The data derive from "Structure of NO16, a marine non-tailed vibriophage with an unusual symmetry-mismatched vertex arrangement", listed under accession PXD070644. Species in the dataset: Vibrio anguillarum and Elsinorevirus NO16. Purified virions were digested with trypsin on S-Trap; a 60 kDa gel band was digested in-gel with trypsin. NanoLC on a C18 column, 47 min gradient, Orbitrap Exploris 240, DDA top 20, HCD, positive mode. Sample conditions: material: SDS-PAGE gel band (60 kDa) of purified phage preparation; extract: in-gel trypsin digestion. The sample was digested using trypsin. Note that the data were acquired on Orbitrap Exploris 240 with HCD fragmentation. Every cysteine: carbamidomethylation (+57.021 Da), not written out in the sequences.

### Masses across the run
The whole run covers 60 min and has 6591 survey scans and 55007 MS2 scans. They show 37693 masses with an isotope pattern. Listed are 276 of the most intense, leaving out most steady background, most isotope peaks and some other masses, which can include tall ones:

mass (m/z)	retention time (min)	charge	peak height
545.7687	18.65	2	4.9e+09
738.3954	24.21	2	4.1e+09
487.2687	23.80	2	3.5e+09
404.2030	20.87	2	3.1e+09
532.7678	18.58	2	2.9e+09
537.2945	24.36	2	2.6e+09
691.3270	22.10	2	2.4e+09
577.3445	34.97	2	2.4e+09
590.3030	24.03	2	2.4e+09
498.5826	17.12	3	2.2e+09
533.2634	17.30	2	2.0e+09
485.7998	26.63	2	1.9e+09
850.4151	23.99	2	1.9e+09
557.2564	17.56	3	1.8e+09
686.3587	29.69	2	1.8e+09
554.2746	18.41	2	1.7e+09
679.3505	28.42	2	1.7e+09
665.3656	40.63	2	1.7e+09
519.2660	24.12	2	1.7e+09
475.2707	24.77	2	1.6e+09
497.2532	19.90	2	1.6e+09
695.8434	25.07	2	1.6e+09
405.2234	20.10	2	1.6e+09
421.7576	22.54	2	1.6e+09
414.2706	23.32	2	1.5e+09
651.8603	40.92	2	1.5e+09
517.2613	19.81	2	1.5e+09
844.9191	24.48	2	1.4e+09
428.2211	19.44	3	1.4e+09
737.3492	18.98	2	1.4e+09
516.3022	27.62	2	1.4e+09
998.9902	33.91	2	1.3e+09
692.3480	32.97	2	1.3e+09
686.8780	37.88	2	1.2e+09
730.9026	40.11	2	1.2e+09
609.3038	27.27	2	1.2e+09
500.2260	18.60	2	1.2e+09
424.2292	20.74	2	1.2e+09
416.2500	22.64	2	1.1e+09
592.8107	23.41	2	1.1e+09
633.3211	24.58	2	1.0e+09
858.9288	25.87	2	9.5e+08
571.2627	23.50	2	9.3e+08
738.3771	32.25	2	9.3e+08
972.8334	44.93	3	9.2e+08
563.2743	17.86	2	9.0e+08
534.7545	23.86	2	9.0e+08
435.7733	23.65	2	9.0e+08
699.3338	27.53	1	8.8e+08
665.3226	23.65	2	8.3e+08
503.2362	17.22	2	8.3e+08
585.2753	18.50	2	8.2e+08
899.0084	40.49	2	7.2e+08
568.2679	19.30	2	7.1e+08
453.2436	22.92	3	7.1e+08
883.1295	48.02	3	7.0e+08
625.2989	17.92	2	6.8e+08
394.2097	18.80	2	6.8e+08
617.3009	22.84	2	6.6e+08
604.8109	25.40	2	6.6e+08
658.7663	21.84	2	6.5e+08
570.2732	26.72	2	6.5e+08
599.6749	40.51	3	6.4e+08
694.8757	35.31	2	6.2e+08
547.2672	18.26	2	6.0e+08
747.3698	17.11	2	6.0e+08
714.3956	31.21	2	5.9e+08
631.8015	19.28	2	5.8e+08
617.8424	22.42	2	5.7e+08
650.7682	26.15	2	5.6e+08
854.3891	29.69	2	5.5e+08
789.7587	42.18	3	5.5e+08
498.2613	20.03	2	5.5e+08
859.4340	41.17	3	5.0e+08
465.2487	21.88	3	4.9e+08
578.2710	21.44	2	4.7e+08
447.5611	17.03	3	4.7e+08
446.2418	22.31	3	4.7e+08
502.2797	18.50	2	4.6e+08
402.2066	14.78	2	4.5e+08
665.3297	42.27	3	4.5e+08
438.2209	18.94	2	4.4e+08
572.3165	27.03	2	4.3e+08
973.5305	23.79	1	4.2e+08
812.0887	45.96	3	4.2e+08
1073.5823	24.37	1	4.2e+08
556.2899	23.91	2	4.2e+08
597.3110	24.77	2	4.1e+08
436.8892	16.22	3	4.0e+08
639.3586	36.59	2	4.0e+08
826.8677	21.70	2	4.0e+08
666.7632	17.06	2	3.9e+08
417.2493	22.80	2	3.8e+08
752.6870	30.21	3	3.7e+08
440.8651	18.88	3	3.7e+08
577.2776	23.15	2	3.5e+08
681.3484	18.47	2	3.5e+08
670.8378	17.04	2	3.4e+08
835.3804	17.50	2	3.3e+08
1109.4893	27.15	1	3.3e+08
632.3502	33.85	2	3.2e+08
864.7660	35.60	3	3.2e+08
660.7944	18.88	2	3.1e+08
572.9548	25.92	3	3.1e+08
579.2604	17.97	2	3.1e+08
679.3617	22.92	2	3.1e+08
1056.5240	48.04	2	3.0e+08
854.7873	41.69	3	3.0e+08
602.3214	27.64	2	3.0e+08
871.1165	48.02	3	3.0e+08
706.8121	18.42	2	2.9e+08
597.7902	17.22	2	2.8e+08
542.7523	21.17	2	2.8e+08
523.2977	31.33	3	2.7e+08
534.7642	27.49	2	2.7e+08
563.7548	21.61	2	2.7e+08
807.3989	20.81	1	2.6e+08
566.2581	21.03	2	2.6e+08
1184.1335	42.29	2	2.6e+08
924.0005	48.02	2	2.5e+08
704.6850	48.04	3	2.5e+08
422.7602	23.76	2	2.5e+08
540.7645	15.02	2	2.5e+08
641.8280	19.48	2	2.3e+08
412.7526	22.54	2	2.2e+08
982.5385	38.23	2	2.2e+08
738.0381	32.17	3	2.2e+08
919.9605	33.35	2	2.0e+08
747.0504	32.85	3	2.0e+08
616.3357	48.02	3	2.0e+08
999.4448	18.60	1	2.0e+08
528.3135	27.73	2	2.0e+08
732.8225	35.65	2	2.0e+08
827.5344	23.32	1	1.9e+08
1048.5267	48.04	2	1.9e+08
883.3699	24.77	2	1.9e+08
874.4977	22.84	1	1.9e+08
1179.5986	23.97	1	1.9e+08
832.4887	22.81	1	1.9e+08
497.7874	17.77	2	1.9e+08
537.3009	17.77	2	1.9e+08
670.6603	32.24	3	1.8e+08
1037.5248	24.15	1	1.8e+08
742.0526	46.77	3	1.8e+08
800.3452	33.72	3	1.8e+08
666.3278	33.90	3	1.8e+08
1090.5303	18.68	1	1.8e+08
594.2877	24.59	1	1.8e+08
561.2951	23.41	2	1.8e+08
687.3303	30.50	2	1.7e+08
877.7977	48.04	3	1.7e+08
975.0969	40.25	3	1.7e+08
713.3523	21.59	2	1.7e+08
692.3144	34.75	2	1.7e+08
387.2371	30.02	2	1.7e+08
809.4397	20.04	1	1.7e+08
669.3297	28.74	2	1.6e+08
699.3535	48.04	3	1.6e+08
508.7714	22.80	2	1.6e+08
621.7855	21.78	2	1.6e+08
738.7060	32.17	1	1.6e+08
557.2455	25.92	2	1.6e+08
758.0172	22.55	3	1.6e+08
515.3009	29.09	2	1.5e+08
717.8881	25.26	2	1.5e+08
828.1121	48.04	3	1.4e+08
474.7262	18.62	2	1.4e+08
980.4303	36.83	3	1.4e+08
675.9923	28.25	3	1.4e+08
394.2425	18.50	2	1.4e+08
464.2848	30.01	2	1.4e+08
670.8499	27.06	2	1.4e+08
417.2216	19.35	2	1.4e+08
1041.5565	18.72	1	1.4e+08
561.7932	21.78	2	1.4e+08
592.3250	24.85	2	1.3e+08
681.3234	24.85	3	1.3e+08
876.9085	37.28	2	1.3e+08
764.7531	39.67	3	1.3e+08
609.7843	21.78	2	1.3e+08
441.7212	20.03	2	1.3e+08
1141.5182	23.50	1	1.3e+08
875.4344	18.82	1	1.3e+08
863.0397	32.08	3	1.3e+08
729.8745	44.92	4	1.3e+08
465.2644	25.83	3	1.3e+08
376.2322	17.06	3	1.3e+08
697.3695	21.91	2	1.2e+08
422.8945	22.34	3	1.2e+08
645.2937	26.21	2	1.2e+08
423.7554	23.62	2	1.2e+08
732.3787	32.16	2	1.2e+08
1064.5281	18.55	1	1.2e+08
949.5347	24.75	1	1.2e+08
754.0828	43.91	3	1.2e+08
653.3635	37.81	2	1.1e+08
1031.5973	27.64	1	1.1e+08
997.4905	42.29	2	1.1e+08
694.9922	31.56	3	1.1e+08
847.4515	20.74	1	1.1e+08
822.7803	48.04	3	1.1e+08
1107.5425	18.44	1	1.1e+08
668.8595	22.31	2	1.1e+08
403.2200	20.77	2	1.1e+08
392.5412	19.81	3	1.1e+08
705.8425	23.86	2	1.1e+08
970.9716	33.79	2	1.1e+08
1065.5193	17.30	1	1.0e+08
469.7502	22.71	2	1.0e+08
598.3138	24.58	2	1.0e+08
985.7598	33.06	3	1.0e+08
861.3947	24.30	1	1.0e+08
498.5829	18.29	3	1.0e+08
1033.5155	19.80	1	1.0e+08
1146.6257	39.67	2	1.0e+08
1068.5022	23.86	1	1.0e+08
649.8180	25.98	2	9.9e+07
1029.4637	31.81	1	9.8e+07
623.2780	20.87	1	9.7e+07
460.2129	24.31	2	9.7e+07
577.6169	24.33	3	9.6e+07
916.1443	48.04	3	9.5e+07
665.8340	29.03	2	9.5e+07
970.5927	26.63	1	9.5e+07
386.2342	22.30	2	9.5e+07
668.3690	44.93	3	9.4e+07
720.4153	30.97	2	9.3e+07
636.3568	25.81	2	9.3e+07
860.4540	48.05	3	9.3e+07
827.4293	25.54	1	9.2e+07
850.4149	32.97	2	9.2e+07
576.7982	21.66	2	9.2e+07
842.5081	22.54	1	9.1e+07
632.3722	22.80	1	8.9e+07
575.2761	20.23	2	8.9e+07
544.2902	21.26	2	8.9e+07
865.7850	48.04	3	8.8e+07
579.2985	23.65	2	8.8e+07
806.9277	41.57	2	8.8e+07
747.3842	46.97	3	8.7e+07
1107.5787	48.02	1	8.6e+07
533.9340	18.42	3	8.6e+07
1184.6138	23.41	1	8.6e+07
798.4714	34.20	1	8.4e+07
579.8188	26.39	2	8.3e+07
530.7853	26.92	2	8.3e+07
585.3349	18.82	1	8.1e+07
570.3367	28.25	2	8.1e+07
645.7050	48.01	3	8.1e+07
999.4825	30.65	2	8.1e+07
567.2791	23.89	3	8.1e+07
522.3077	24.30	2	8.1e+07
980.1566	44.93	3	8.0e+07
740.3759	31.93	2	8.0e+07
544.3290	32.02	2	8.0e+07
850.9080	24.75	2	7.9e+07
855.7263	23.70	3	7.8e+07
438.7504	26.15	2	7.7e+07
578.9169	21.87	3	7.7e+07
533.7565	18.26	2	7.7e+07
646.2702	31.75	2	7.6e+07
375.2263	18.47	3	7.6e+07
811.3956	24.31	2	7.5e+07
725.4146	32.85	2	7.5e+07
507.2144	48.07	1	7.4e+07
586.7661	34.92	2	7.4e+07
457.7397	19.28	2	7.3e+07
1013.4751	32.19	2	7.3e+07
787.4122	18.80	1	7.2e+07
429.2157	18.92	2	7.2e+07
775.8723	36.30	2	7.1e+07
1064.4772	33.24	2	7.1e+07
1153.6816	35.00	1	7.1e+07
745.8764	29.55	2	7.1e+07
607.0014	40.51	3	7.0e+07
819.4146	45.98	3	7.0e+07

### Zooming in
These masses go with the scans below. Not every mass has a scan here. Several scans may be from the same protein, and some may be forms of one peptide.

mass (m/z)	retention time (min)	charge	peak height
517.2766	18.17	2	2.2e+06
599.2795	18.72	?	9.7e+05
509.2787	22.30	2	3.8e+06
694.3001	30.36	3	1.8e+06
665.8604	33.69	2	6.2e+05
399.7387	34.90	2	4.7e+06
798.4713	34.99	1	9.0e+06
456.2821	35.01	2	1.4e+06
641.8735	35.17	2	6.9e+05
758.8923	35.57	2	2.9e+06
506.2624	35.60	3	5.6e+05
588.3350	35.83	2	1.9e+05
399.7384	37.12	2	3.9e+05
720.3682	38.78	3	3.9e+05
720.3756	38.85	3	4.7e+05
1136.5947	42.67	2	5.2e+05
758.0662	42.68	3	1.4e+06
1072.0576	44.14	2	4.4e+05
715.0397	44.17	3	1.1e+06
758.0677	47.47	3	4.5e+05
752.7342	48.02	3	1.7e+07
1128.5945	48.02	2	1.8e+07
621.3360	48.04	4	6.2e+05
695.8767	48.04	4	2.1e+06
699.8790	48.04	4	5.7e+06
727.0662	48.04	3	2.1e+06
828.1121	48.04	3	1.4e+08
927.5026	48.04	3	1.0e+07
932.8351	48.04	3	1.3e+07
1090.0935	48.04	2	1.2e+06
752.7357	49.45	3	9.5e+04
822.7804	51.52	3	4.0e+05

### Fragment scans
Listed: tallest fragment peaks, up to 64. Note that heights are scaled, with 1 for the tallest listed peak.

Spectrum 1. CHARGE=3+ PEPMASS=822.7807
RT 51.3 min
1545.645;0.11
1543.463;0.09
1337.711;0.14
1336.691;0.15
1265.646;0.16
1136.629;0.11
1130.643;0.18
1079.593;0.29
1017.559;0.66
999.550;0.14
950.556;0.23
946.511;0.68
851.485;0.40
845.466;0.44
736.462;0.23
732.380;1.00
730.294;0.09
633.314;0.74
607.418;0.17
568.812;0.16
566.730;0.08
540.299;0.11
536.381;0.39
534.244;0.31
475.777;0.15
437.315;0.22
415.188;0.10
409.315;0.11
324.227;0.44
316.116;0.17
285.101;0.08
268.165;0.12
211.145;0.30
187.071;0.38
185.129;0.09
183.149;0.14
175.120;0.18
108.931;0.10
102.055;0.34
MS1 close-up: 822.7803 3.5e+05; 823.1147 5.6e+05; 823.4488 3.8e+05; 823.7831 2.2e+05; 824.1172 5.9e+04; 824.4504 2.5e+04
Ion assignments: 175.120 y1 +R, 534.244 y4 +NNM, 633.314 y5 +V, 732.380 y6 +V, 845.466 y7 +L, 946.511 y8 +T, 1017.559 y9 +A, 1130.643 y10 +L, 211.145 b2 +PL, 324.227 b3 +L, 437.315 b4 +I, 536.381 b5 +V, 607.418 b6 +A, 736.462 b7 +E, 851.485 b8 +D, 950.556 b9 +V, 1079.593 b10 +E, 1136.629 b11 +G, 1265.646 b12 +E, 1336.691 b13 +A, 999.550 y9-H2O, 183.149 a2, 409.315 a4, 185.129 int. AL, 187.071 int. EG, 316.116 int. AED, 102.055 Imm-E
Candidate peptides:
1. PLLIVAEDVEGEALATLVVNNMR (secure, 99%)
Protein: Chaperonin GroEL (groL, A0ABD4KMS5)

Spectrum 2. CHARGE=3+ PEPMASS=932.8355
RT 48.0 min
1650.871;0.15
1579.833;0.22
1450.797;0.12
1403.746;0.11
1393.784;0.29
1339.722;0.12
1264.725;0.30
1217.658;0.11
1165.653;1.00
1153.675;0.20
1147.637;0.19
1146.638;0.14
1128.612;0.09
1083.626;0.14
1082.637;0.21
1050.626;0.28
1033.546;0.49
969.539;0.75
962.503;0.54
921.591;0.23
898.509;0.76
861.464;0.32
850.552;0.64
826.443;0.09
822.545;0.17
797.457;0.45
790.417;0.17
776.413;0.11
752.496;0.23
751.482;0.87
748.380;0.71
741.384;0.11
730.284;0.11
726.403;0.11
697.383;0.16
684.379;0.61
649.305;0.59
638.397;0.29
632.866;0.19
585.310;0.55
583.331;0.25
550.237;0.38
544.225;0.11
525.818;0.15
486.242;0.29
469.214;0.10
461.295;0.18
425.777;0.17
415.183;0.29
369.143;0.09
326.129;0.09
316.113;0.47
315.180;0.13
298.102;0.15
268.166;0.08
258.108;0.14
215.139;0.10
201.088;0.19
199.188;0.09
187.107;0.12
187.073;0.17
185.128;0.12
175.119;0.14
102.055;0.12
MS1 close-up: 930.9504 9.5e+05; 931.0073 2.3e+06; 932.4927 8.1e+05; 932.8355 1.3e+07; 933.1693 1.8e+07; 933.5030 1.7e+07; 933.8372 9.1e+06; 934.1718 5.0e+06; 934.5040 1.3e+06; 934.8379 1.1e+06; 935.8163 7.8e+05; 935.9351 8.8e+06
Ion assignments: 175.119 y1 +R, 550.237 y4 +NNM[Oxidation], 649.305 y5 +V, 748.380 y6 +V, 861.464 y7 +L, 962.503 y8 +T, 1033.546 y9 +A, 1146.638 y10 +L, 1217.658 y11 +A, 1403.746 y13 +GE, 315.180 b3 +ASR, 638.397 b6 +PLL, 751.482 b7 +I, 850.552 b8 +V, 425.777 b8^2, 921.591 b9 +A, 461.295 b9^2, 1050.626 b10 +E, 525.818 b10^2, 1165.653 b11 +D, 583.331 b11^2, 1264.725 b12 +V, 632.866 b12^2, 1393.784 b13 +E, 697.383 b13^2, 1450.797 b14 +G, 1579.833 b15 +E, 790.417 b15^2, 1650.871 b16 +A, 486.242 y4-CH4SO, 585.310 y5-CH4SO, 684.379 y6-CH4SO, 797.457 y7-CH4SO, 898.509 y8-CH4SO, 1082.637 y10-CH4SO, 1128.612 y10-H2O, 1153.675 y11-CH4SO, 1147.637 b11-H2O, 185.128 int. AL, 187.073 int. EG, 201.088 int. AE, 215.139 int. TL, 258.108 int. GEA, 298.102 int. AED-H2O, 316.113 int. AED, 415.183 int. VAED, 102.055 Imm-E
Candidate peptides:
1. ASRPLLIVAEDVEGEALATLVVNNM[Oxidation]R (secure, 99%)
Protein: Chaperonin GroEL (groL, A0ABD4KMS5)

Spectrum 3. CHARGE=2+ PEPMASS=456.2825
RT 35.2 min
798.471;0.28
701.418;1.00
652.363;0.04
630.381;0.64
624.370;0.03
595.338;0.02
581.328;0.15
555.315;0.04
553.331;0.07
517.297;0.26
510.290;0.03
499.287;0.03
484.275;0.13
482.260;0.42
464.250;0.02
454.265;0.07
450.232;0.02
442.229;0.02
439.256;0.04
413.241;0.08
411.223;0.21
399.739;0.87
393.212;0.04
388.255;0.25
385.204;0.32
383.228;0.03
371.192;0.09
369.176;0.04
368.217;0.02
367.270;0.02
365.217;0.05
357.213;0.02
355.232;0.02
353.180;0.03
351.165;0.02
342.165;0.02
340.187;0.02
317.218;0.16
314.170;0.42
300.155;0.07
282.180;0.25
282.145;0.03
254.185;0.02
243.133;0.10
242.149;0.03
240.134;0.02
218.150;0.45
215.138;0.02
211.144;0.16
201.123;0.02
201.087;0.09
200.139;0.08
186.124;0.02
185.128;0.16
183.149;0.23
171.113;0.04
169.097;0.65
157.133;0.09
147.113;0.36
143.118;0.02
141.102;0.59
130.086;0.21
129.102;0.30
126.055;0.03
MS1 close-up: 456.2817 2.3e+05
Ion assignments: 147.113 y1 +K, 218.150 y2 +A, 317.218 y3 +V, 388.255 y4 +A, 517.297 y5 +E, 630.381 y6 +L, 701.418 y7 +A, 798.471 y8 +P, 399.739 y8^2, 211.144 b2 +LP, 282.180 b3 +A, 129.102 y1-H2O, 130.086 y1-NH3, 200.139 y2-H2O, 201.123 y2-NH3, 499.287 y5-H2O, 183.149 a2, 254.185 a3, 141.102 int. PA-CO, 143.118 int. AV-CO, 157.133 int. AL-CO, 169.097 int. PA, 171.113 int. AV, 185.128 int. AL, 201.087 int. EA, 215.138 int. LE-CO, 242.149 int. AVA, 243.133 int. LE, 282.145 int. EAV-H2O, 300.155 int. EAV, 314.170 int. ALE, 371.192 int. EAVA, 385.204 int. ALEA, 411.223 int. PALE, 413.241 int. LEAV, 482.260 int. PALEA, 581.328 int. PALEAV
Candidate peptides:
1. LPALEAVAK (secure, 99%)
Protein: Chaperonin GroEL (groL, A0ABD4KMS5)

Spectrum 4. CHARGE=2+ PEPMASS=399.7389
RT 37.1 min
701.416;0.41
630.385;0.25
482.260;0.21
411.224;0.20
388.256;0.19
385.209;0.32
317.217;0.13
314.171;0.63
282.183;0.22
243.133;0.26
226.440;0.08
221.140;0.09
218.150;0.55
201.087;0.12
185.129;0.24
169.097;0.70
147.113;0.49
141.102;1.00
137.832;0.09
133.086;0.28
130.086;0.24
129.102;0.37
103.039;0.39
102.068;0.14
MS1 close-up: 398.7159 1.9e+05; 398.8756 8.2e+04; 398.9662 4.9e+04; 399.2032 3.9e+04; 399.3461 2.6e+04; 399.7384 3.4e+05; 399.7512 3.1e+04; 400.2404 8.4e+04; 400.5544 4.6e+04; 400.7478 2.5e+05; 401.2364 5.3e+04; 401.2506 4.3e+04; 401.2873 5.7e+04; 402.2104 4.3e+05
Relative to scan 3, this peptide measures about 113.09 Da lighter. Shared peaks include scan 3's y1, y2, y3, y4, y6 and y7. Moved by the same mass: scan 3's b3 to 169.097 (b2 here).
Ion assignments: 147.113 y1 +K, 218.150 y2 +A, 317.217 y3 +V, 388.256 y4 +A, 630.385 y6 +LE, 701.416 y7 +A, 169.097 b2 +PA, 282.183 b3 +L, 411.224 b4 +E, 482.260 b5 +A, 129.102 y1-H2O, 130.086 y1-NH3, 141.102 a2, 185.129 int. AL, 201.087 int. EA, 243.133 int. LE, 314.171 int. ALE, 385.209 int. ALEA
Candidate peptides:
1. PALEAVAK (secure, 99%)
Protein: Chaperonin GroEL (groL, A0ABD4KMS5)

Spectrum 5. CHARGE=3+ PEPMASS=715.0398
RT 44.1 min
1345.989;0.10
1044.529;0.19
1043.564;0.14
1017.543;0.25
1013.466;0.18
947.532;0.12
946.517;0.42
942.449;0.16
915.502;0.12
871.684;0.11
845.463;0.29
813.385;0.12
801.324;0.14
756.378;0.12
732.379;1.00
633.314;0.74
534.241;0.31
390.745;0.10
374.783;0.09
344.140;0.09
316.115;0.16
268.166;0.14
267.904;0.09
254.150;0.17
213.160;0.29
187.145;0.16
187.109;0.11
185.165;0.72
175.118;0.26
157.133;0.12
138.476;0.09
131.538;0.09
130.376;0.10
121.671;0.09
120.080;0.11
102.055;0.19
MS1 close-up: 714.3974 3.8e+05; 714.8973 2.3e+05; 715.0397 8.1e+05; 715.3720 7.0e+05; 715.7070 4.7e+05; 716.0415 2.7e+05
Compared with scan 1, this peptide measures about 323.22 Da lighter. Shared peaks include that scan's y1, y4, y5, y6, y7, y8 and y9. Moved by the same mass: that scan's b5 to 213.160 (b2 here), b10 to 756.378 (b7 here), b13 to 1013.466 (b10 here).
Ion assignments: 175.118 y1 +R, 534.241 y4 +NNM, 633.314 y5 +V, 732.379 y6 +V, 845.463 y7 +L, 946.517 y8 +T, 1017.543 y9 +A, 213.160 b2 +IV, 756.378 b7, 813.385 b8 +G, 942.449 b9 +E, 1013.466 b10 +A, 185.165 a2, 316.115 int. AED, 102.055 Imm-E
Candidate peptides:
1. IVAEDVEGEALATLVVNNMR (secure, 99%)
Protein: Chaperonin GroEL (groL, A0ABD4KMS5)

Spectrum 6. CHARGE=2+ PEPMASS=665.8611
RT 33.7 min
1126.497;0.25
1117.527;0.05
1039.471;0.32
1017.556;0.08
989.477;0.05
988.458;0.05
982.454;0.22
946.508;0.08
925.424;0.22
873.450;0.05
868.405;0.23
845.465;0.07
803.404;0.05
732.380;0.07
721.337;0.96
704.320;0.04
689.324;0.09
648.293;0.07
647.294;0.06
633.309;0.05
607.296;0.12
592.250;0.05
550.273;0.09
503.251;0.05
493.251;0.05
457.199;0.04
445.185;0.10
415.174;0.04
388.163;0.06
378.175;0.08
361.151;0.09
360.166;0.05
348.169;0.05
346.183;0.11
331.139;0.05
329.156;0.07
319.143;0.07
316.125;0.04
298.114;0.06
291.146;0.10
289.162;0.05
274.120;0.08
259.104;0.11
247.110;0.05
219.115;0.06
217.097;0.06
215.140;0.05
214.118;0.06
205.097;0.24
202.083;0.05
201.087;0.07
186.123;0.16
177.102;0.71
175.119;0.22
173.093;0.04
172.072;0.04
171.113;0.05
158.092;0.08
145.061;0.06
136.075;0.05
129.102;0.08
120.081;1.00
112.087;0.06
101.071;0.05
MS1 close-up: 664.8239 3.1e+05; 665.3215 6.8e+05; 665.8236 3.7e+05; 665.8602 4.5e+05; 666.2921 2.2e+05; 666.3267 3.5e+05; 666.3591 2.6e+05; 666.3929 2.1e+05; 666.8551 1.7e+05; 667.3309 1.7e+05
Relative to scan 5, the neutral mass is about 812.39 Da lighter. Recurring here: that scan's y1, y5, y6, y7, y8 and y9.
Ion assignments: 175.119 y1 +R, 633.309 y5, 732.380 y6 +V, 845.465 y7 +L, 946.508 y8 +T, 1017.556 y9 +A, 201.087 b2 +EA, 158.092 y1-NH3, 173.093 a2, 112.087 Imm-R-NH3
Candidate peptides:
1. EALATLVVNNMR (probable, 90%)
Protein: Chaperonin GroEL (groL, A0ABD4KMS5)

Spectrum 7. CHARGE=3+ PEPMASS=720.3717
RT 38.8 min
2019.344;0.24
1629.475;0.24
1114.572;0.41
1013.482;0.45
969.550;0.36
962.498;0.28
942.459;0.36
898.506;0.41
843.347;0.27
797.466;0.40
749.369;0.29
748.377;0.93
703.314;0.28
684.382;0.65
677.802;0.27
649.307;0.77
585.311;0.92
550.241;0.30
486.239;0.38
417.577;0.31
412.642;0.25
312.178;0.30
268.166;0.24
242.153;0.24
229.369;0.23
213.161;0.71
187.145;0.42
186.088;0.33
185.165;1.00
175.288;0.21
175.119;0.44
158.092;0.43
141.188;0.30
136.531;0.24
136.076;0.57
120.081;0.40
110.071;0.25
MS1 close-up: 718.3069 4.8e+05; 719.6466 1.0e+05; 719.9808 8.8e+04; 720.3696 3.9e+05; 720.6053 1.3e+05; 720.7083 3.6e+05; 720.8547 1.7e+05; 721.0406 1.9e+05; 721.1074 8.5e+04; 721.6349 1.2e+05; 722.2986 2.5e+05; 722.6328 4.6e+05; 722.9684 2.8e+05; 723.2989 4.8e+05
Against scan 5, this peptide measures about 16.00 Da heavier. The peaks in common include that scan's b2, b10 and y1. Shifted by that mass: scan 5's y4 to 550.241, y5 to 649.307, y6 to 748.377, y8 to 962.498.
Ion assignments: 175.119 y1 +R, 550.241 y4 +NNM[Oxidation], 649.307 y5 +V, 748.377 y6 +V, 962.498 y8 +TL, 213.161 b2 +IV, 1013.482 b10, 158.092 y1-NH3, 486.239 y4-CH4SO, 585.311 y5-CH4SO, 684.382 y6-CH4SO, 797.466 y7-CH4SO, 898.506 y8-CH4SO, 969.550 y9-CH4SO, 185.165 a2
Candidate peptides:
1. IVAEDVEGEALATLVVNNM[Oxidation]R (probable, 90%)
Protein: Chaperonin GroEL (groL, A0ABD4KMS5)

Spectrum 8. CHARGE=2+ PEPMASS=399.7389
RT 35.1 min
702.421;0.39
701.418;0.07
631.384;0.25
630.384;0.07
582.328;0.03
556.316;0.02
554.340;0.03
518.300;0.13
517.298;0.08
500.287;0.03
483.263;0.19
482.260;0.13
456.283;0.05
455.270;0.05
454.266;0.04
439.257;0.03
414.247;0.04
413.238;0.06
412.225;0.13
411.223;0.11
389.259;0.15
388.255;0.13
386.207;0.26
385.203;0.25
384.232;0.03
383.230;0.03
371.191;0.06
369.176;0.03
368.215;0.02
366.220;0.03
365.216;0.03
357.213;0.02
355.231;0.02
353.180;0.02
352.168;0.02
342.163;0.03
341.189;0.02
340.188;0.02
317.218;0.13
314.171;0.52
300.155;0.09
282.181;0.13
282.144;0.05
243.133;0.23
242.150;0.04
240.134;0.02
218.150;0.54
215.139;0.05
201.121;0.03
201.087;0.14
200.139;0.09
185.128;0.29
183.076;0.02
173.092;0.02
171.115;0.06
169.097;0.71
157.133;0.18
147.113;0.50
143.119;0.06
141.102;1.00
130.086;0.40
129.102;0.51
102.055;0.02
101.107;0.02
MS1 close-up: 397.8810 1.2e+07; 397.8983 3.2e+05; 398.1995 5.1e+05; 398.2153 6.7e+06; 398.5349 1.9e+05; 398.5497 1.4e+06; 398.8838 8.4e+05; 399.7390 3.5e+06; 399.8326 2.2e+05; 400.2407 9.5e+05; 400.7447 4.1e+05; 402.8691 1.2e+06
The same precursor as scan 4, but 2 min earlier. Recurring here: scan 4's b4, b5, y1, y2, y3, y4, y6 and y7.
Ion assignments: 147.113 y1 +K, 218.150 y2 +A, 317.218 y3 +V, 388.255 y4 +A, 517.298 y5 +E, 630.384 y6 +L, 701.418 y7 +A, 169.097 b2 +PA, 282.181 b3 +L, 411.223 b4 +E, 482.260 b5 +A, 129.102 y1-H2O, 130.086 y1-NH3, 200.139 y2-H2O, 201.121 y2-NH3, 141.102 a2, 383.230 a4, 454.266 a5, 143.119 int. AV-CO, 157.133 int. AL-CO, 171.115 int. AV, 173.092 int. EA-CO, 183.076 int. EA-H2O, 185.128 int. AL, 201.087 int. EA, 215.139 int. LE-CO, 242.150 int. AVA, 243.133 int. LE, 282.144 int. EAV-H2O, 300.155 int. EAV, 314.171 int. ALE, 371.191 int. EAVA, 413.238 int. LEAV, 101.107 Imm-K, 102.055 Imm-E
Candidate peptides:
1. PALEAVAK (secure, 99%)
Protein: Chaperonin GroEL (groL, A0ABD4KMS5)

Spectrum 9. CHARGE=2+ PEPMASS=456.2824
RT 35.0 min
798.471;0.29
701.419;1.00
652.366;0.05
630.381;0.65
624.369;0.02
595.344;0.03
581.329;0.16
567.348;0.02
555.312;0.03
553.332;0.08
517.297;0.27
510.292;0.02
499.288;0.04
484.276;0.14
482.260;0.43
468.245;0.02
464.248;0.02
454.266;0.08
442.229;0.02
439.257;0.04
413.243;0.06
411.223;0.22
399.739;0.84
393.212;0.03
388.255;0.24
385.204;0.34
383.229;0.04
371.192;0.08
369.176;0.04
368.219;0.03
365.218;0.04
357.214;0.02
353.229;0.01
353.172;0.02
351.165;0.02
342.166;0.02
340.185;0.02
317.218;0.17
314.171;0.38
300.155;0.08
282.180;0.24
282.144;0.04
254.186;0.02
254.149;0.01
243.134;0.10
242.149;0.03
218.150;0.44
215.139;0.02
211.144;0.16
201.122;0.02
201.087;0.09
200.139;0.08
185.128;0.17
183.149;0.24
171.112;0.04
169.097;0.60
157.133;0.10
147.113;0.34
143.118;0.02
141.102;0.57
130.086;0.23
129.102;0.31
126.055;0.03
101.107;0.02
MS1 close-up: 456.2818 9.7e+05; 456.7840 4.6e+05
Same precursor as scan 3 and at about the same time. Shared peaks include scan 3's y2, y3, y4, y5, y6, y7, y8 and y8^2.
Ion assignments: 147.113 y1 +K, 218.150 y2 +A, 317.218 y3 +V, 388.255 y4 +A, 517.297 y5 +E, 630.381 y6 +L, 701.419 y7 +A, 798.471 y8 +P, 399.739 y8^2, 211.144 b2 +LP, 282.180 b3 +A, 595.344 b6 +LEA, 129.102 y1-H2O, 130.086 y1-NH3, 200.139 y2-H2O, 201.122 y2-NH3, 499.288 y5-H2O, 183.149 a2, 254.186 a3, 567.348 a6, 141.102 int. PA-CO, 143.118 int. AV-CO, 157.133 int. AL-CO, 169.097 int. PA, 171.112 int. AV, 185.128 int. AL, 201.087 int. EA, 215.139 int. LE-CO, 242.149 int. AVA, 243.134 int. LE, 282.144 int. EAV-H2O, 300.155 int. EAV, 314.171 int. ALE, 371.192 int. EAVA, 385.204 int. ALEA, 411.223 int. PALE, 482.260 int. PALEA, 581.329 int. PALEAV, 101.107 Imm-K
Candidate peptides:
1. LPALEAVAK (secure, 99%)
Protein: Chaperonin GroEL (groL, A0ABD4KMS5)

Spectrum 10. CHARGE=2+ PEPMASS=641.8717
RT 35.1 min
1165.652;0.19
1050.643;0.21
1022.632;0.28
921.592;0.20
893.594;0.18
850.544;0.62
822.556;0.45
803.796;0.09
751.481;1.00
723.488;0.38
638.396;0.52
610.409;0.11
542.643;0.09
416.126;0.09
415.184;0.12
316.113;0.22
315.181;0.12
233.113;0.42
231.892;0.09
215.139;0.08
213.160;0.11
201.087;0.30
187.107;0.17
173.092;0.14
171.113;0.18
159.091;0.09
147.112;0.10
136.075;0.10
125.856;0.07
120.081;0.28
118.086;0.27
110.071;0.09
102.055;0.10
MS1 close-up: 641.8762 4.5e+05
Against scan 2, the neutral mass is about 1513.76 Da lighter. The peaks in common include that scan's b3, b6, b7, b8, b9, b10 and b11.
Ion assignments: 118.086 y1 +V, 233.113 y2 +D, 315.181 b3 +ASR, 638.396 b6 +PLL, 751.481 b7 +I, 850.544 b8 +V, 921.592 b9 +A, 1050.643 b10 +E, 1165.652 b11 +D, 415.184 y4-H2O, 723.488 a7, 822.556 a8, 893.594 a9, 1022.632 a10, 171.113 int. VA, 173.092 int. AE-CO, 201.087 int. AE, 213.160 int. IV, 316.113 int. AED, 102.055 Imm-E
Candidate peptides:
1. ASRPLLIVAEDV (secure, 99%)
Protein: Chaperonin GroEL (groL, A0ABD4KMS5)

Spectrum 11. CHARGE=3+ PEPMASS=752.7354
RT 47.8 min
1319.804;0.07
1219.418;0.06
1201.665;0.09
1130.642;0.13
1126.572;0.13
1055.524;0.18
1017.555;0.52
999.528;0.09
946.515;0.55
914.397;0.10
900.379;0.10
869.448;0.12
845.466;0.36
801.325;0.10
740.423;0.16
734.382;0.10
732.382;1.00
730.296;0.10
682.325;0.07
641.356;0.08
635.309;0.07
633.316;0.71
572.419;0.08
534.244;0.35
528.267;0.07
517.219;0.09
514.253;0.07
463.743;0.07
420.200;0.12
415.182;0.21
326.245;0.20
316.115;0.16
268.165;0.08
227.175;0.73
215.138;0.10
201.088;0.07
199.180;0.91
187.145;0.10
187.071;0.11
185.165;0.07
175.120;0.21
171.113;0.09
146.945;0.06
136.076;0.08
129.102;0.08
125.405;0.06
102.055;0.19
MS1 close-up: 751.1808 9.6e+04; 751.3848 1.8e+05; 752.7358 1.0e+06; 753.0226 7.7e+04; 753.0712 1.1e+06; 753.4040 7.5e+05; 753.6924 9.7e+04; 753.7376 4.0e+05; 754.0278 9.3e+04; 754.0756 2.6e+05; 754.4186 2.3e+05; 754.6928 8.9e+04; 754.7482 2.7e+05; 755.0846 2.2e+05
Against scan 5, this peptide measures about 113.09 Da heavier. Recurring here: scan 5's y1, y4, y5, y6, y7, y8 and y9. Moved by the same mass: that scan's b2 to 326.245 (b3 here), b7 to 869.448 (b8 here), b9 to 1055.524 (b10 here), b10 to 1126.572 (b11 here).
Ion assignments: 175.120 y1 +R, 420.200 y3 +NM, 534.244 y4 +N, 633.316 y5 +V, 732.382 y6 +V, 845.466 y7 +L, 946.515 y8 +T, 1017.555 y9 +A, 1130.642 y10 +L, 1201.665 y11 +A, 227.175 b2 +LI, 326.245 b3 +V, 641.356 b6 +AED, 740.423 b7 +V, 869.448 b8 +E, 1055.524 b10 +GE, 1126.572 b11 +A, 517.219 y4-NH3, 999.528 y9-H2O, 199.180 a2, 171.113 int. VA, 187.071 int. EG, 187.145 int. TL-CO, 201.088 int. AE, 215.138 int. TL, 316.115 int. AED, 415.182 int. VAED, 102.055 Imm-E
Candidate peptides:
1. LIVAEDVEGEALATLVVNNMR (secure, 99%)
Protein: Chaperonin GroEL (groL, A0ABD4KMS5)

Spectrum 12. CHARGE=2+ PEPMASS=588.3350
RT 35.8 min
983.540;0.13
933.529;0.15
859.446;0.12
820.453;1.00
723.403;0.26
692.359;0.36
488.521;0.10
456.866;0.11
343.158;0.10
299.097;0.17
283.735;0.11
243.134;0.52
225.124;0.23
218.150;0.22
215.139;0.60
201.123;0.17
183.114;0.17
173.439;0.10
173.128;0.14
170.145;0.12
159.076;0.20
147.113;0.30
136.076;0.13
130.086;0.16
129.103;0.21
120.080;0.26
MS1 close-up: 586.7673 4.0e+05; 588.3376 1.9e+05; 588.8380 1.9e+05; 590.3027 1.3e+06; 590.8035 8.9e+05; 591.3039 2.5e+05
Against scan 9, this peptide measures about 264.11 Da heavier. The peaks in common include that scan's y1 and y2. Shifted by that mass: that scan's b6 to 859.446 (b8 here).
Ion assignments: 147.113 y1 +K, 218.150 y2 +A, 723.403 y7, 820.453 y8 +P, 933.529 y9 +L, 243.134 b2 +EL, 859.446 b8, 129.103 y1-H2O, 130.086 y1-NH3, 201.123 y2-NH3, 225.124 b2-H2O, 215.139 a2
Candidate peptides:
1. ELLPALEAVAK and a sodium ion in place of a proton (+21.982 Da), position not fixed by the fragments (probable, 90%)
Protein: Chaperonin GroEL (groL, A0ABD4KMS5)

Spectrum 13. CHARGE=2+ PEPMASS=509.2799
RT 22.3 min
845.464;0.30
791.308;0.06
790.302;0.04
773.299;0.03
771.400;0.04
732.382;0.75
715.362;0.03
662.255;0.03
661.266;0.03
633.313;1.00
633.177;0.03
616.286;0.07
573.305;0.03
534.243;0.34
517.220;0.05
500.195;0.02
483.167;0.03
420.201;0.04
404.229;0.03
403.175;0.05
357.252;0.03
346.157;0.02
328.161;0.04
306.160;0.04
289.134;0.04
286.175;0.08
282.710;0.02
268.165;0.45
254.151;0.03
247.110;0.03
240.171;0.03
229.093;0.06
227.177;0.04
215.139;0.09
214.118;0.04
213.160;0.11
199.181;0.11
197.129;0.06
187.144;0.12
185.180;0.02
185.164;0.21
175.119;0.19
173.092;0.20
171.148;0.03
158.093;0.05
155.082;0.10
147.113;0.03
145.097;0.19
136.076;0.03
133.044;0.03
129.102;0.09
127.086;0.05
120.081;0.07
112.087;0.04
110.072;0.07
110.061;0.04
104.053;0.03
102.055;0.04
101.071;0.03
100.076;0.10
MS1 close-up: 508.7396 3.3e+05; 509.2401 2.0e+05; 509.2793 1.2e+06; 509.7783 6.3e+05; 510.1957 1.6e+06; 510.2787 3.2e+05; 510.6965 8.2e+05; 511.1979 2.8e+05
Relative to scan 6, this peptide measures about 313.16 Da lighter. Shared peaks include that scan's y1, y5, y6 and y7.
Ion assignments: 175.119 y1 +R, 306.160 y2 +M, 420.201 y3 +N, 534.243 y4 +N, 633.313 y5 +V, 732.382 y6 +V, 845.464 y7 +L, 173.092 b2 +AT, 286.175 b3 +L, 158.093 y1-NH3, 289.134 y2-NH3, 403.175 y3-NH3, 517.220 y4-NH3, 616.286 y5-NH3, 155.082 b2-H2O, 268.165 b3-H2O, 145.097 a2, 185.164 int. LV-CO, 187.144 int. TL-CO, 197.129 int. TL-H2O, 213.160 int. LV, 214.118 int. VN, 215.139 int. TL, 229.093 int. NN, 328.161 int. VNN, 104.053 Imm-M, 112.087 Imm-R-NH3
Candidate peptides:
1. ATLVVNNMR (secure, 99%)
Protein: Chaperonin GroEL (groL, A0ABD4KMS5)

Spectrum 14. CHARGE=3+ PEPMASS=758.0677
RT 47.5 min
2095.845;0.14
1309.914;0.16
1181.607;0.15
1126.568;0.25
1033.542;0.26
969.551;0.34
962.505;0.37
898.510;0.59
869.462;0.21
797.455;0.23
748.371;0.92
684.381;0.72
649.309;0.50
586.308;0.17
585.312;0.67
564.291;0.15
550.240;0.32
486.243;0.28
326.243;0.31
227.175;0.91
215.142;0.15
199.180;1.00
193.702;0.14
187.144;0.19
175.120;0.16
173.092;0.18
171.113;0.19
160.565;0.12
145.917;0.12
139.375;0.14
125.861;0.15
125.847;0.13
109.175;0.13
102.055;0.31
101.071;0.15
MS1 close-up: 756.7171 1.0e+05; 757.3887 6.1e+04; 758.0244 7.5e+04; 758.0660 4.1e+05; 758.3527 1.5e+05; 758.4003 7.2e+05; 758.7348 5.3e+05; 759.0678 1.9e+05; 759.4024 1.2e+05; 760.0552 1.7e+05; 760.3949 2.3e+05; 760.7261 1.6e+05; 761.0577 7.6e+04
Against scan 11, the neutral mass is about 16.00 Da heavier. The peaks in common include scan 11's b2, b3, b8, b11 and y1. Moved by the same mass: scan 11's y4 to 550.240, y5 to 649.309, y6 to 748.371, y8 to 962.505, y9 to 1033.542.
Ion assignments: 175.120 y1 +R, 550.240 y4 +NNM[Oxidation], 649.309 y5 +V, 748.371 y6 +V, 962.505 y8 +TL, 1033.542 y9 +A, 227.175 b2 +LI, 326.243 b3 +V, 869.462 b8, 1126.568 b11 +GEA, 486.243 y4-CH4SO, 585.312 y5-CH4SO, 684.381 y6-CH4SO, 898.510 y8-CH4SO, 969.551 y9-CH4SO, 199.180 a2, 171.113 int. VA, 173.092 int. AT, 102.055 Imm-E
Candidate peptides:
1. LIVAEDVEGEALATLVVNNM[Oxidation]R (secure, 99%)
Protein: Chaperonin GroEL (groL, A0ABD4KMS5)

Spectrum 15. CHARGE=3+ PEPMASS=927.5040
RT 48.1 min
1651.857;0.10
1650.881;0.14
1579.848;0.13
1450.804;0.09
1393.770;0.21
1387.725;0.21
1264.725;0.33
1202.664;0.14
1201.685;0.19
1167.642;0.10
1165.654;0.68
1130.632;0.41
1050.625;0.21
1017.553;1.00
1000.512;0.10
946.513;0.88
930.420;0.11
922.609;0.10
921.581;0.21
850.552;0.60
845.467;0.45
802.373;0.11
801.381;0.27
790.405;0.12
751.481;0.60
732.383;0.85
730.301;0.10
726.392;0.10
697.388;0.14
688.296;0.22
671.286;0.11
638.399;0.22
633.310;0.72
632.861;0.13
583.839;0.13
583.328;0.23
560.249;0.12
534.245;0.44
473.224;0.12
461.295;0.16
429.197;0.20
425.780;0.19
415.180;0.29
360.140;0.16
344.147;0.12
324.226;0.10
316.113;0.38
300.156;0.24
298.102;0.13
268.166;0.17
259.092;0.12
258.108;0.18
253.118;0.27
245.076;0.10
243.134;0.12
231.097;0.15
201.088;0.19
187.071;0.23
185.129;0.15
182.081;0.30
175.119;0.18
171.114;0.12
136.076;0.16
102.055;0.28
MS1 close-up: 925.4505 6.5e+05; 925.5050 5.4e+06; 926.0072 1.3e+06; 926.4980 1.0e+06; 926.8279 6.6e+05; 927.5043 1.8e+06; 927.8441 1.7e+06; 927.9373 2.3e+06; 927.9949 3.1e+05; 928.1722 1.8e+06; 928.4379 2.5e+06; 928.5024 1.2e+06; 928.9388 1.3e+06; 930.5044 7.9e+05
Compared with scan 2, this peptide measures about 15.99 Da lighter. Shared peaks include that scan's b12^2, b13, b13^2, b14, b15, b15^2, b16 and y1. Moved by the same mass: that scan's y4 to 534.245, y5 to 633.310, y6 to 732.383, y7 to 845.467, y8 to 946.513.
Ion assignments: 175.119 y1 +R, 534.245 y4 +NNM, 633.310 y5 +V, 732.383 y6 +V, 845.467 y7 +L, 946.513 y8 +T, 1017.553 y9 +A, 1130.632 y10 +L, 1201.685 y11 +A, 1387.725 y13 +GE, 638.399 b6, 751.481 b7 +I, 850.552 b8 +V, 425.780 b8^2, 921.581 b9 +A, 461.295 b9^2, 1050.625 b10 +E, 1165.654 b11 +D, 583.328 b11^2, 1264.725 b12 +V, 632.861 b12^2, 1393.770 b13 +E, 697.388 b13^2, 1450.804 b14 +G, 1579.848 b15 +E, 790.405 b15^2, 1650.881 b16 +A, 1000.512 y9-NH3, 171.114 int. VA, 185.129 int. AL, 187.071 int. EG, 201.088 int. AE, 245.076 int. ED, 258.108 int. GEA, 298.102 int. AED-H2O, 300.156 int. VAE, 316.113 int. AED, 324.226 int. PLL, 344.147 int. EDV, 415.180 int. VAED, 102.055 Imm-E
Candidate peptides:
1. ASRPLLIVAEDVEGEALATLVVNNMR (secure, 99%)
Protein: Chaperonin GroEL (groL, A0ABD4KMS5)

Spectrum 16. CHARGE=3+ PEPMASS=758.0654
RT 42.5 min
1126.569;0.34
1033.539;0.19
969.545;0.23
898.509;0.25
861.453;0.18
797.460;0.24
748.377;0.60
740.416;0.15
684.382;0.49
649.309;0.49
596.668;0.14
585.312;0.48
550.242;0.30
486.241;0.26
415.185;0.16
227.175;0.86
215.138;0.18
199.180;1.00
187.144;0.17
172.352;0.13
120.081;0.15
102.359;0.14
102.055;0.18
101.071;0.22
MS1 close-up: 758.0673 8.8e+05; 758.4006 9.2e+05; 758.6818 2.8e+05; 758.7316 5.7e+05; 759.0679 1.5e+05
The same precursor as scan 14, but 5 min earlier. Shared peaks include scan 14's b2, b11, y4, y5, y6 and y9.
Ion assignments: 550.242 y4, 649.309 y5 +V, 748.377 y6 +V, 861.453 y7 +L, 1033.539 y9 +AT, 227.175 b2 +LI, 740.416 b7, 1126.569 b11, 486.241 y4-CH4SO, 585.312 y5-CH4SO, 684.382 y6-CH4SO, 797.460 y7-CH4SO, 898.509 y8-CH4SO, 969.545 y9-CH4SO, 199.180 a2, 187.144 int. TL-CO, 215.138 int. TL, 415.185 int. VAED, 102.055 Imm-E
Candidate peptides:
1. LIVAEDVEGEALATLVVNNM[Oxidation]R (probable, 90%)
Protein: Chaperonin GroEL (groL, A0ABD4KMS5)

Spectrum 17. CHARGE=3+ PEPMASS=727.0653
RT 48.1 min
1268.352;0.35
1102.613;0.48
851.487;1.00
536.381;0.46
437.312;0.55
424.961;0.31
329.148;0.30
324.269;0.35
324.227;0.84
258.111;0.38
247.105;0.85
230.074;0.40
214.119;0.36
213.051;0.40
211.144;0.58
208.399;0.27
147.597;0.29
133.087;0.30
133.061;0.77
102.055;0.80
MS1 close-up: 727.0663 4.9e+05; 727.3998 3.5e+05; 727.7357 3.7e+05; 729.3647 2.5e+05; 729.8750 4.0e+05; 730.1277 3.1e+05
Relative to scan 1, this peptide measures about 287.15 Da lighter. Recurring here: that scan's b2, b3, b4, b5 and b8. Shifted by that mass: scan 1's y4 to 247.105 (y2 here).
Ion assignments: 133.061 y1 +N, 247.105 y2 +N, 211.144 b2 +PL, 324.227 b3 +L, 437.312 b4 +I, 536.381 b5 +V, 851.487 b8 +AED, 230.074 y2-NH3, 329.148 y3-NH3, 214.119 int. VN, 258.111 int. GEA, 102.055 Imm-E
Candidate peptides:
1. PLLIVAEDVEGEALATLVVNN (probable, 90%)
Protein: Chaperonin GroEL (groL, A0ABD4KMS5)

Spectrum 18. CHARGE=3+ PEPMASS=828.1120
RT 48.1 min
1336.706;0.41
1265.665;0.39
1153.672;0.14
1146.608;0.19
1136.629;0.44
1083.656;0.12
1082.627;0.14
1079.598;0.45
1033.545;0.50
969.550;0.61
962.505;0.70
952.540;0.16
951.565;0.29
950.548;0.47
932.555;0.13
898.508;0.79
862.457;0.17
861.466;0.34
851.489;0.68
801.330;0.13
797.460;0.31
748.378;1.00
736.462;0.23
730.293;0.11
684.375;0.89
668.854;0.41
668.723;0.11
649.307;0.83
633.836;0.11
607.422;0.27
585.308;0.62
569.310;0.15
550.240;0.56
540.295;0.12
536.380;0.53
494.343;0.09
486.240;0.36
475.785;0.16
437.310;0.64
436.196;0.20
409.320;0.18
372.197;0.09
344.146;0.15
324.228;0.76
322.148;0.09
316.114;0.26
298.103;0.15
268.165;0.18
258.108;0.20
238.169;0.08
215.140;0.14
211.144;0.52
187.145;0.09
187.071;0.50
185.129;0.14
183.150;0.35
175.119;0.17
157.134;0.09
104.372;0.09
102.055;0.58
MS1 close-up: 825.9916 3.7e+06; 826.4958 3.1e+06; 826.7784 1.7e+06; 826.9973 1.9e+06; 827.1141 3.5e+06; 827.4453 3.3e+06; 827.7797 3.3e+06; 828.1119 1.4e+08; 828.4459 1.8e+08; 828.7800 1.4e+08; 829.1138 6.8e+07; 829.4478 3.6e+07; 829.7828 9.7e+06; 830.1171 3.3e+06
Against scan 1, this peptide measures about 15.99 Da heavier. Shared peaks include that scan's b7, b8, b9, b10, b11, b12, b13 and y1. Moved by the same mass: scan 1's y4 to 550.240, y5 to 649.307, y6 to 748.378, y7 to 861.466, y8 to 962.505.
Ion assignments: 175.119 y1 +R, 322.148 y2 +M[Oxidation], 436.196 y3 +N, 550.240 y4 +N, 649.307 y5 +V, 748.378 y6 +V, 861.466 y7 +L, 962.505 y8 +T, 1033.545 y9 +A, 1146.608 y10 +L, 211.144 b2 +PL, 324.228 b3 +L, 437.310 b4 +I, 536.380 b5 +V, 607.422 b6 +A, 736.462 b7 +E, 851.489 b8 +D, 950.548 b9 +V, 1079.598 b10 +E, 1136.629 b11 +G, 1265.665 b12 +E, 1336.706 b13 +A, 372.197 y3-CH4SO, 486.240 y4-CH4SO, 585.308 y5-CH4SO, 684.375 y6-CH4SO, 797.460 y7-CH4SO, 898.508 y8-CH4SO, 969.550 y9-CH4SO, 1082.627 y10-CH4SO, 1153.672 y11-CH4SO, 932.555 b9-H2O, 183.150 a2, 409.320 a4, 157.134 int. AL-CO, 185.129 int. AL, 187.071 int. EG, 187.145 int. TL-CO, 215.140 int. TL, 258.108 int. GEA, 298.103 int. AED-H2O, 316.114 int. AED, 344.146 int. EDV, 102.055 Imm-E
Candidate peptides:
1. PLLIVAEDVEGEALATLVVNNM[Oxidation]R (secure, 99%)
Protein: Chaperonin GroEL (groL, A0ABD4KMS5)

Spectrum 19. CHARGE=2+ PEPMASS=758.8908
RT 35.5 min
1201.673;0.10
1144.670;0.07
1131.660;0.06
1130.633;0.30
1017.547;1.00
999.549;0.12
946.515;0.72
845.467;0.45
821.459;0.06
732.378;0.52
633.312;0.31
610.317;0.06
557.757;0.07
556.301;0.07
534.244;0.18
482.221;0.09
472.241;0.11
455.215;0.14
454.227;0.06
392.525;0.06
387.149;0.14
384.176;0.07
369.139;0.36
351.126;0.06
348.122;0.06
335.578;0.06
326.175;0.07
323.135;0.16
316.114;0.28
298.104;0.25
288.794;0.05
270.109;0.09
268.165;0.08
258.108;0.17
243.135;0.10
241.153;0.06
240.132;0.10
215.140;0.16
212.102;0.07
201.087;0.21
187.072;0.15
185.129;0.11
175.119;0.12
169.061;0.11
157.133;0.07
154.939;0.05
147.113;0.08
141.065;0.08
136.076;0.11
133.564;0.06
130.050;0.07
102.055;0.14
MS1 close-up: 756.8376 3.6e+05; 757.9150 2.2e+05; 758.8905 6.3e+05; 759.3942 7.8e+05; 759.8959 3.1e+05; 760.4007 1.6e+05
Against scan 6, the neutral mass is about 186.06 Da heavier. The peaks in common include scan 6's y1, y5, y6, y7, y8 and y9. Moved by the same mass: scan 6's b2 to 387.149 (b4 here).
Ion assignments: 175.119 y1 +R, 534.244 y4 +NNM, 633.312 y5 +V, 732.378 y6 +V, 845.467 y7 +L, 946.515 y8 +T, 1017.547 y9 +A, 1130.633 y10 +L, 1201.673 y11 +A, 187.072 b2 +EG, 316.114 b3 +E, 387.149 b4 +A, 999.549 y9-H2O, 169.061 b2-H2O, 298.104 b3-H2O, 369.139 b4-H2O, 482.221 b5-H2O, 102.055 a1, 157.133 int. AL-CO, 185.129 int. AL, 201.087 int. EA, 215.140 int. TL, 258.108 int. GEA
Candidate peptides:
1. EGEALATLVVNNMR (secure, 99%)
Protein: Chaperonin GroEL (groL, A0ABD4KMS5)

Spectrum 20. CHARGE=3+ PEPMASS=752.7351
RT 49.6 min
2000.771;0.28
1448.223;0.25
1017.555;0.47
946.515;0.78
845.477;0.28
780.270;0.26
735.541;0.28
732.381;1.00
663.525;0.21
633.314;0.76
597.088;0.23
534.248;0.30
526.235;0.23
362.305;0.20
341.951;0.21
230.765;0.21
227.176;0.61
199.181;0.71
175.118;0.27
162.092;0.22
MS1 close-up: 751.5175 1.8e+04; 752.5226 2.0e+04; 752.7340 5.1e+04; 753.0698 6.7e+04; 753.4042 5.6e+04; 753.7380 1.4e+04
The same precursor as scan 11, but 2 min later. Shared peaks include scan 11's b2, y1, y4, y5, y6, y7, y8 and y9.
Ion assignments: 175.118 y1 +R, 534.248 y4 +NNM, 633.314 y5 +V, 732.381 y6 +V, 845.477 y7 +L, 946.515 y8 +T, 1017.555 y9 +A, 227.176 b2 +LI, 199.181 a2
Candidate peptides:
1. LIVAEDVEGEALATLVVNNMR (probable, 90%)
Protein: Chaperonin GroEL (groL, A0ABD4KMS5)

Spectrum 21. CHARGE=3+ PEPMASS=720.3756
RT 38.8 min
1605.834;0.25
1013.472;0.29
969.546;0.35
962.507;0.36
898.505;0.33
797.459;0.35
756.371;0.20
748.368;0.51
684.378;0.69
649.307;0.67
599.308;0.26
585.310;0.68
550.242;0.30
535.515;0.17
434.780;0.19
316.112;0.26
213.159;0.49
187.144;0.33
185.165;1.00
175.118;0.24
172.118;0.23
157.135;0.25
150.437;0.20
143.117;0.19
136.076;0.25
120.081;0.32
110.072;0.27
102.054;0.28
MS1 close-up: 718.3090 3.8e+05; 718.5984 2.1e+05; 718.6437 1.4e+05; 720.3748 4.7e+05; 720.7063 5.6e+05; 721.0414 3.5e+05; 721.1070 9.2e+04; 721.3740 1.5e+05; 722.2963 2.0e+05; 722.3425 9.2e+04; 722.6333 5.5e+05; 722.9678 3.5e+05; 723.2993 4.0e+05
Same precursor as scan 7 and at about the same time. The peaks in common include that scan's b2, b10, y1, y4, y5, y6 and y8.
Ion assignments: 175.118 y1 +R, 550.242 y4 +NNM[Oxidation], 649.307 y5 +V, 748.368 y6 +V, 962.507 y8 +TL, 213.159 b2 +IV, 756.371 b7, 1013.472 b10 +GEA, 585.310 y5-CH4SO, 684.378 y6-CH4SO, 797.459 y7-CH4SO, 898.505 y8-CH4SO, 969.546 y9-CH4SO, 185.165 a2, 316.112 int. AED, 102.054 Imm-E
Candidate peptides:
1. IVAEDVEGEALATLVVNNM[Oxidation]R (probable, 90%)
Protein: Chaperonin GroEL (groL, A0ABD4KMS5)

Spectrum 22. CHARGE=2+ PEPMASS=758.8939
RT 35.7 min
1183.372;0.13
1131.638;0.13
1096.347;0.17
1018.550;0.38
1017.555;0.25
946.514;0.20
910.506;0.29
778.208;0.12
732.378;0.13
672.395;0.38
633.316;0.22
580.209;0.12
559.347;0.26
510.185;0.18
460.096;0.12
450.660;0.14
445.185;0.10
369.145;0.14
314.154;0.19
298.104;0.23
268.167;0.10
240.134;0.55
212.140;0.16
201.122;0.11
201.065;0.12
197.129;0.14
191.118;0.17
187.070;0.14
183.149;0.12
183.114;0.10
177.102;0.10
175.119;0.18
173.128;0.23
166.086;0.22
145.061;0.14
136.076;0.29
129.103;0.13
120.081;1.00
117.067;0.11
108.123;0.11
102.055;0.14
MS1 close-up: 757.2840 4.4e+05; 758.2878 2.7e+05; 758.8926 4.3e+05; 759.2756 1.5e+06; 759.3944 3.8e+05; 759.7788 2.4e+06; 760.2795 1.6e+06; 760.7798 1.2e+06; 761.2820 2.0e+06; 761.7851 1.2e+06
The same precursor as scan 19 and at about the same time. Shared peaks include that scan's b2, y1, y5, y6, y8 and y9.
Ion assignments: 175.119 y1 +R, 633.316 y5, 732.378 y6 +V, 946.514 y8 +TL, 1017.555 y9 +A, 187.070 b2 +EG, 298.104 b3-H2O, 369.145 b4-H2O, 102.055 a1
Candidate peptides:
1. EGEALATLVVNNMR (probable, 90%)
Protein: Chaperonin GroEL (groL, A0ABD4KMS5)

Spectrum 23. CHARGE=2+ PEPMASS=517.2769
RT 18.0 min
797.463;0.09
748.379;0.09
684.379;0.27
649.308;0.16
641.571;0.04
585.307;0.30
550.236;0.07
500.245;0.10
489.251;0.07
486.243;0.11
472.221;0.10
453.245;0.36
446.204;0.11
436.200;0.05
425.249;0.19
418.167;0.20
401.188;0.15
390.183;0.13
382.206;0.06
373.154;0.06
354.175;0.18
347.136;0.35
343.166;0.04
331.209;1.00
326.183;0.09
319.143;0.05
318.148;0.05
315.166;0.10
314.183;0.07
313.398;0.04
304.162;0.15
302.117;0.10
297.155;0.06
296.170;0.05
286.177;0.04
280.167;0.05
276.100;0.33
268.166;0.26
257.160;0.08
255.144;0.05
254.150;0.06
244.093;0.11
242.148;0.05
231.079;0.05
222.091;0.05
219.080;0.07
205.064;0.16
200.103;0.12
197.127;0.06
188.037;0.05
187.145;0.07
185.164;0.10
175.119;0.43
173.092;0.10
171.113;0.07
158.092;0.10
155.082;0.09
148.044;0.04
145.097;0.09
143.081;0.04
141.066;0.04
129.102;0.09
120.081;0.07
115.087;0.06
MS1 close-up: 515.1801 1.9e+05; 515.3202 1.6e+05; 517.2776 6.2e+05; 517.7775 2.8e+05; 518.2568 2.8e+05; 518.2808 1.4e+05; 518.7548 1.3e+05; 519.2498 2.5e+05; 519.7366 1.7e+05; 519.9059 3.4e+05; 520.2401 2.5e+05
Against scan 13, this peptide measures about 15.99 Da heavier. Shared peaks include that scan's b2, b3 and y1. Shifted by that mass: scan 13's y3 to 436.200, y4 to 550.236, y5 to 649.308, y6 to 748.379.
Ion assignments: 175.119 y1 +R, 436.200 y3 +NM[Oxidation], 550.236 y4 +N, 649.308 y5 +V, 748.379 y6 +V, 173.092 b2 +AT, 286.177 b3 +L, 158.092 y1-NH3, 486.243 y4-CH4SO, 585.307 y5-CH4SO, 684.379 y6-CH4SO, 797.463 y7-CH4SO, 155.082 b2-H2O, 268.166 b3-H2O, 145.097 a2
Candidate peptides:
1. ATLVVNNM[Oxidation]R (secure, 99%)
Protein: Chaperonin GroEL (groL, A0ABD4KMS5)

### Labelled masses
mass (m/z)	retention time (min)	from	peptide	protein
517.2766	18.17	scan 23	ATLVVNNM[Oxidation]R	groL
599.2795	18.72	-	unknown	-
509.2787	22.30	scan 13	ATLVVNNMR	groL
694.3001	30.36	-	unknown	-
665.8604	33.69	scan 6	EALATLVVNNMR	groL
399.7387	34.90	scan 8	PALEAVAK	groL
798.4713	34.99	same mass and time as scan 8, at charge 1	PALEAVAK	groL
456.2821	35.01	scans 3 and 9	LPALEAVAK	groL
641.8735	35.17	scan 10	ASRPLLIVAEDV	groL
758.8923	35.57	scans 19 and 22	EGEALATLVVNNMR	groL
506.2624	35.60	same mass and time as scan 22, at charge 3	EGEALATLVVNNMR	groL
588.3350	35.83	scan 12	ELLPALEAVAK with a sodium ion in place of a proton (+21.982 Da); the site is not settled	groL
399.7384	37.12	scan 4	PALEAVAK	groL
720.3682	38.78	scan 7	IVAEDVEGEALATLVVNNM[Oxidation]R	groL
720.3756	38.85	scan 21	IVAEDVEGEALATLVVNNM[Oxidation]R	groL
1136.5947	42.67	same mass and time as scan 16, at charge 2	LIVAEDVEGEALATLVVNNM[Oxidation]R	groL
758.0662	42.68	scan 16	LIVAEDVEGEALATLVVNNM[Oxidation]R	groL
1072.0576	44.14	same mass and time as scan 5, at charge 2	IVAEDVEGEALATLVVNNMR	groL
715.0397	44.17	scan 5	IVAEDVEGEALATLVVNNMR	groL
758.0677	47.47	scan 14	LIVAEDVEGEALATLVVNNM[Oxidation]R	groL
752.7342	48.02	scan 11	LIVAEDVEGEALATLVVNNMR	groL
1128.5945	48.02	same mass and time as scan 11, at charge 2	LIVAEDVEGEALATLVVNNMR	groL
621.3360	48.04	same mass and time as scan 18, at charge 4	PLLIVAEDVEGEALATLVVNNM[Oxidation]R	groL
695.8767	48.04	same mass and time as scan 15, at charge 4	ASRPLLIVAEDVEGEALATLVVNNMR	groL
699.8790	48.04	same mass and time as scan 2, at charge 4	ASRPLLIVAEDVEGEALATLVVNNM[Oxidation]R	groL
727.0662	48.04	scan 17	PLLIVAEDVEGEALATLVVNN	groL
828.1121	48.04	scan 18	PLLIVAEDVEGEALATLVVNNM[Oxidation]R	groL
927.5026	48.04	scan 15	ASRPLLIVAEDVEGEALATLVVNNMR	groL
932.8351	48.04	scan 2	ASRPLLIVAEDVEGEALATLVVNNM[Oxidation]R	groL
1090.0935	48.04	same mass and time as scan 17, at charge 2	PLLIVAEDVEGEALATLVVNN	groL
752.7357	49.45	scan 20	LIVAEDVEGEALATLVVNNMR	groL
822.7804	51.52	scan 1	PLLIVAEDVEGEALATLVVNNMR	groL

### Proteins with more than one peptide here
- Scans 1, 2, 3, 4, 5, 6, 7, 8, 9, 10, 11, 12, 13, 14, 15, 16, 17, 18, 19, 20, 21, 22 and 23: 12 peptides of Chaperonin GroEL (groL, A0ABD4KMS5). These scans cover residues 232-268 of its 544 residues.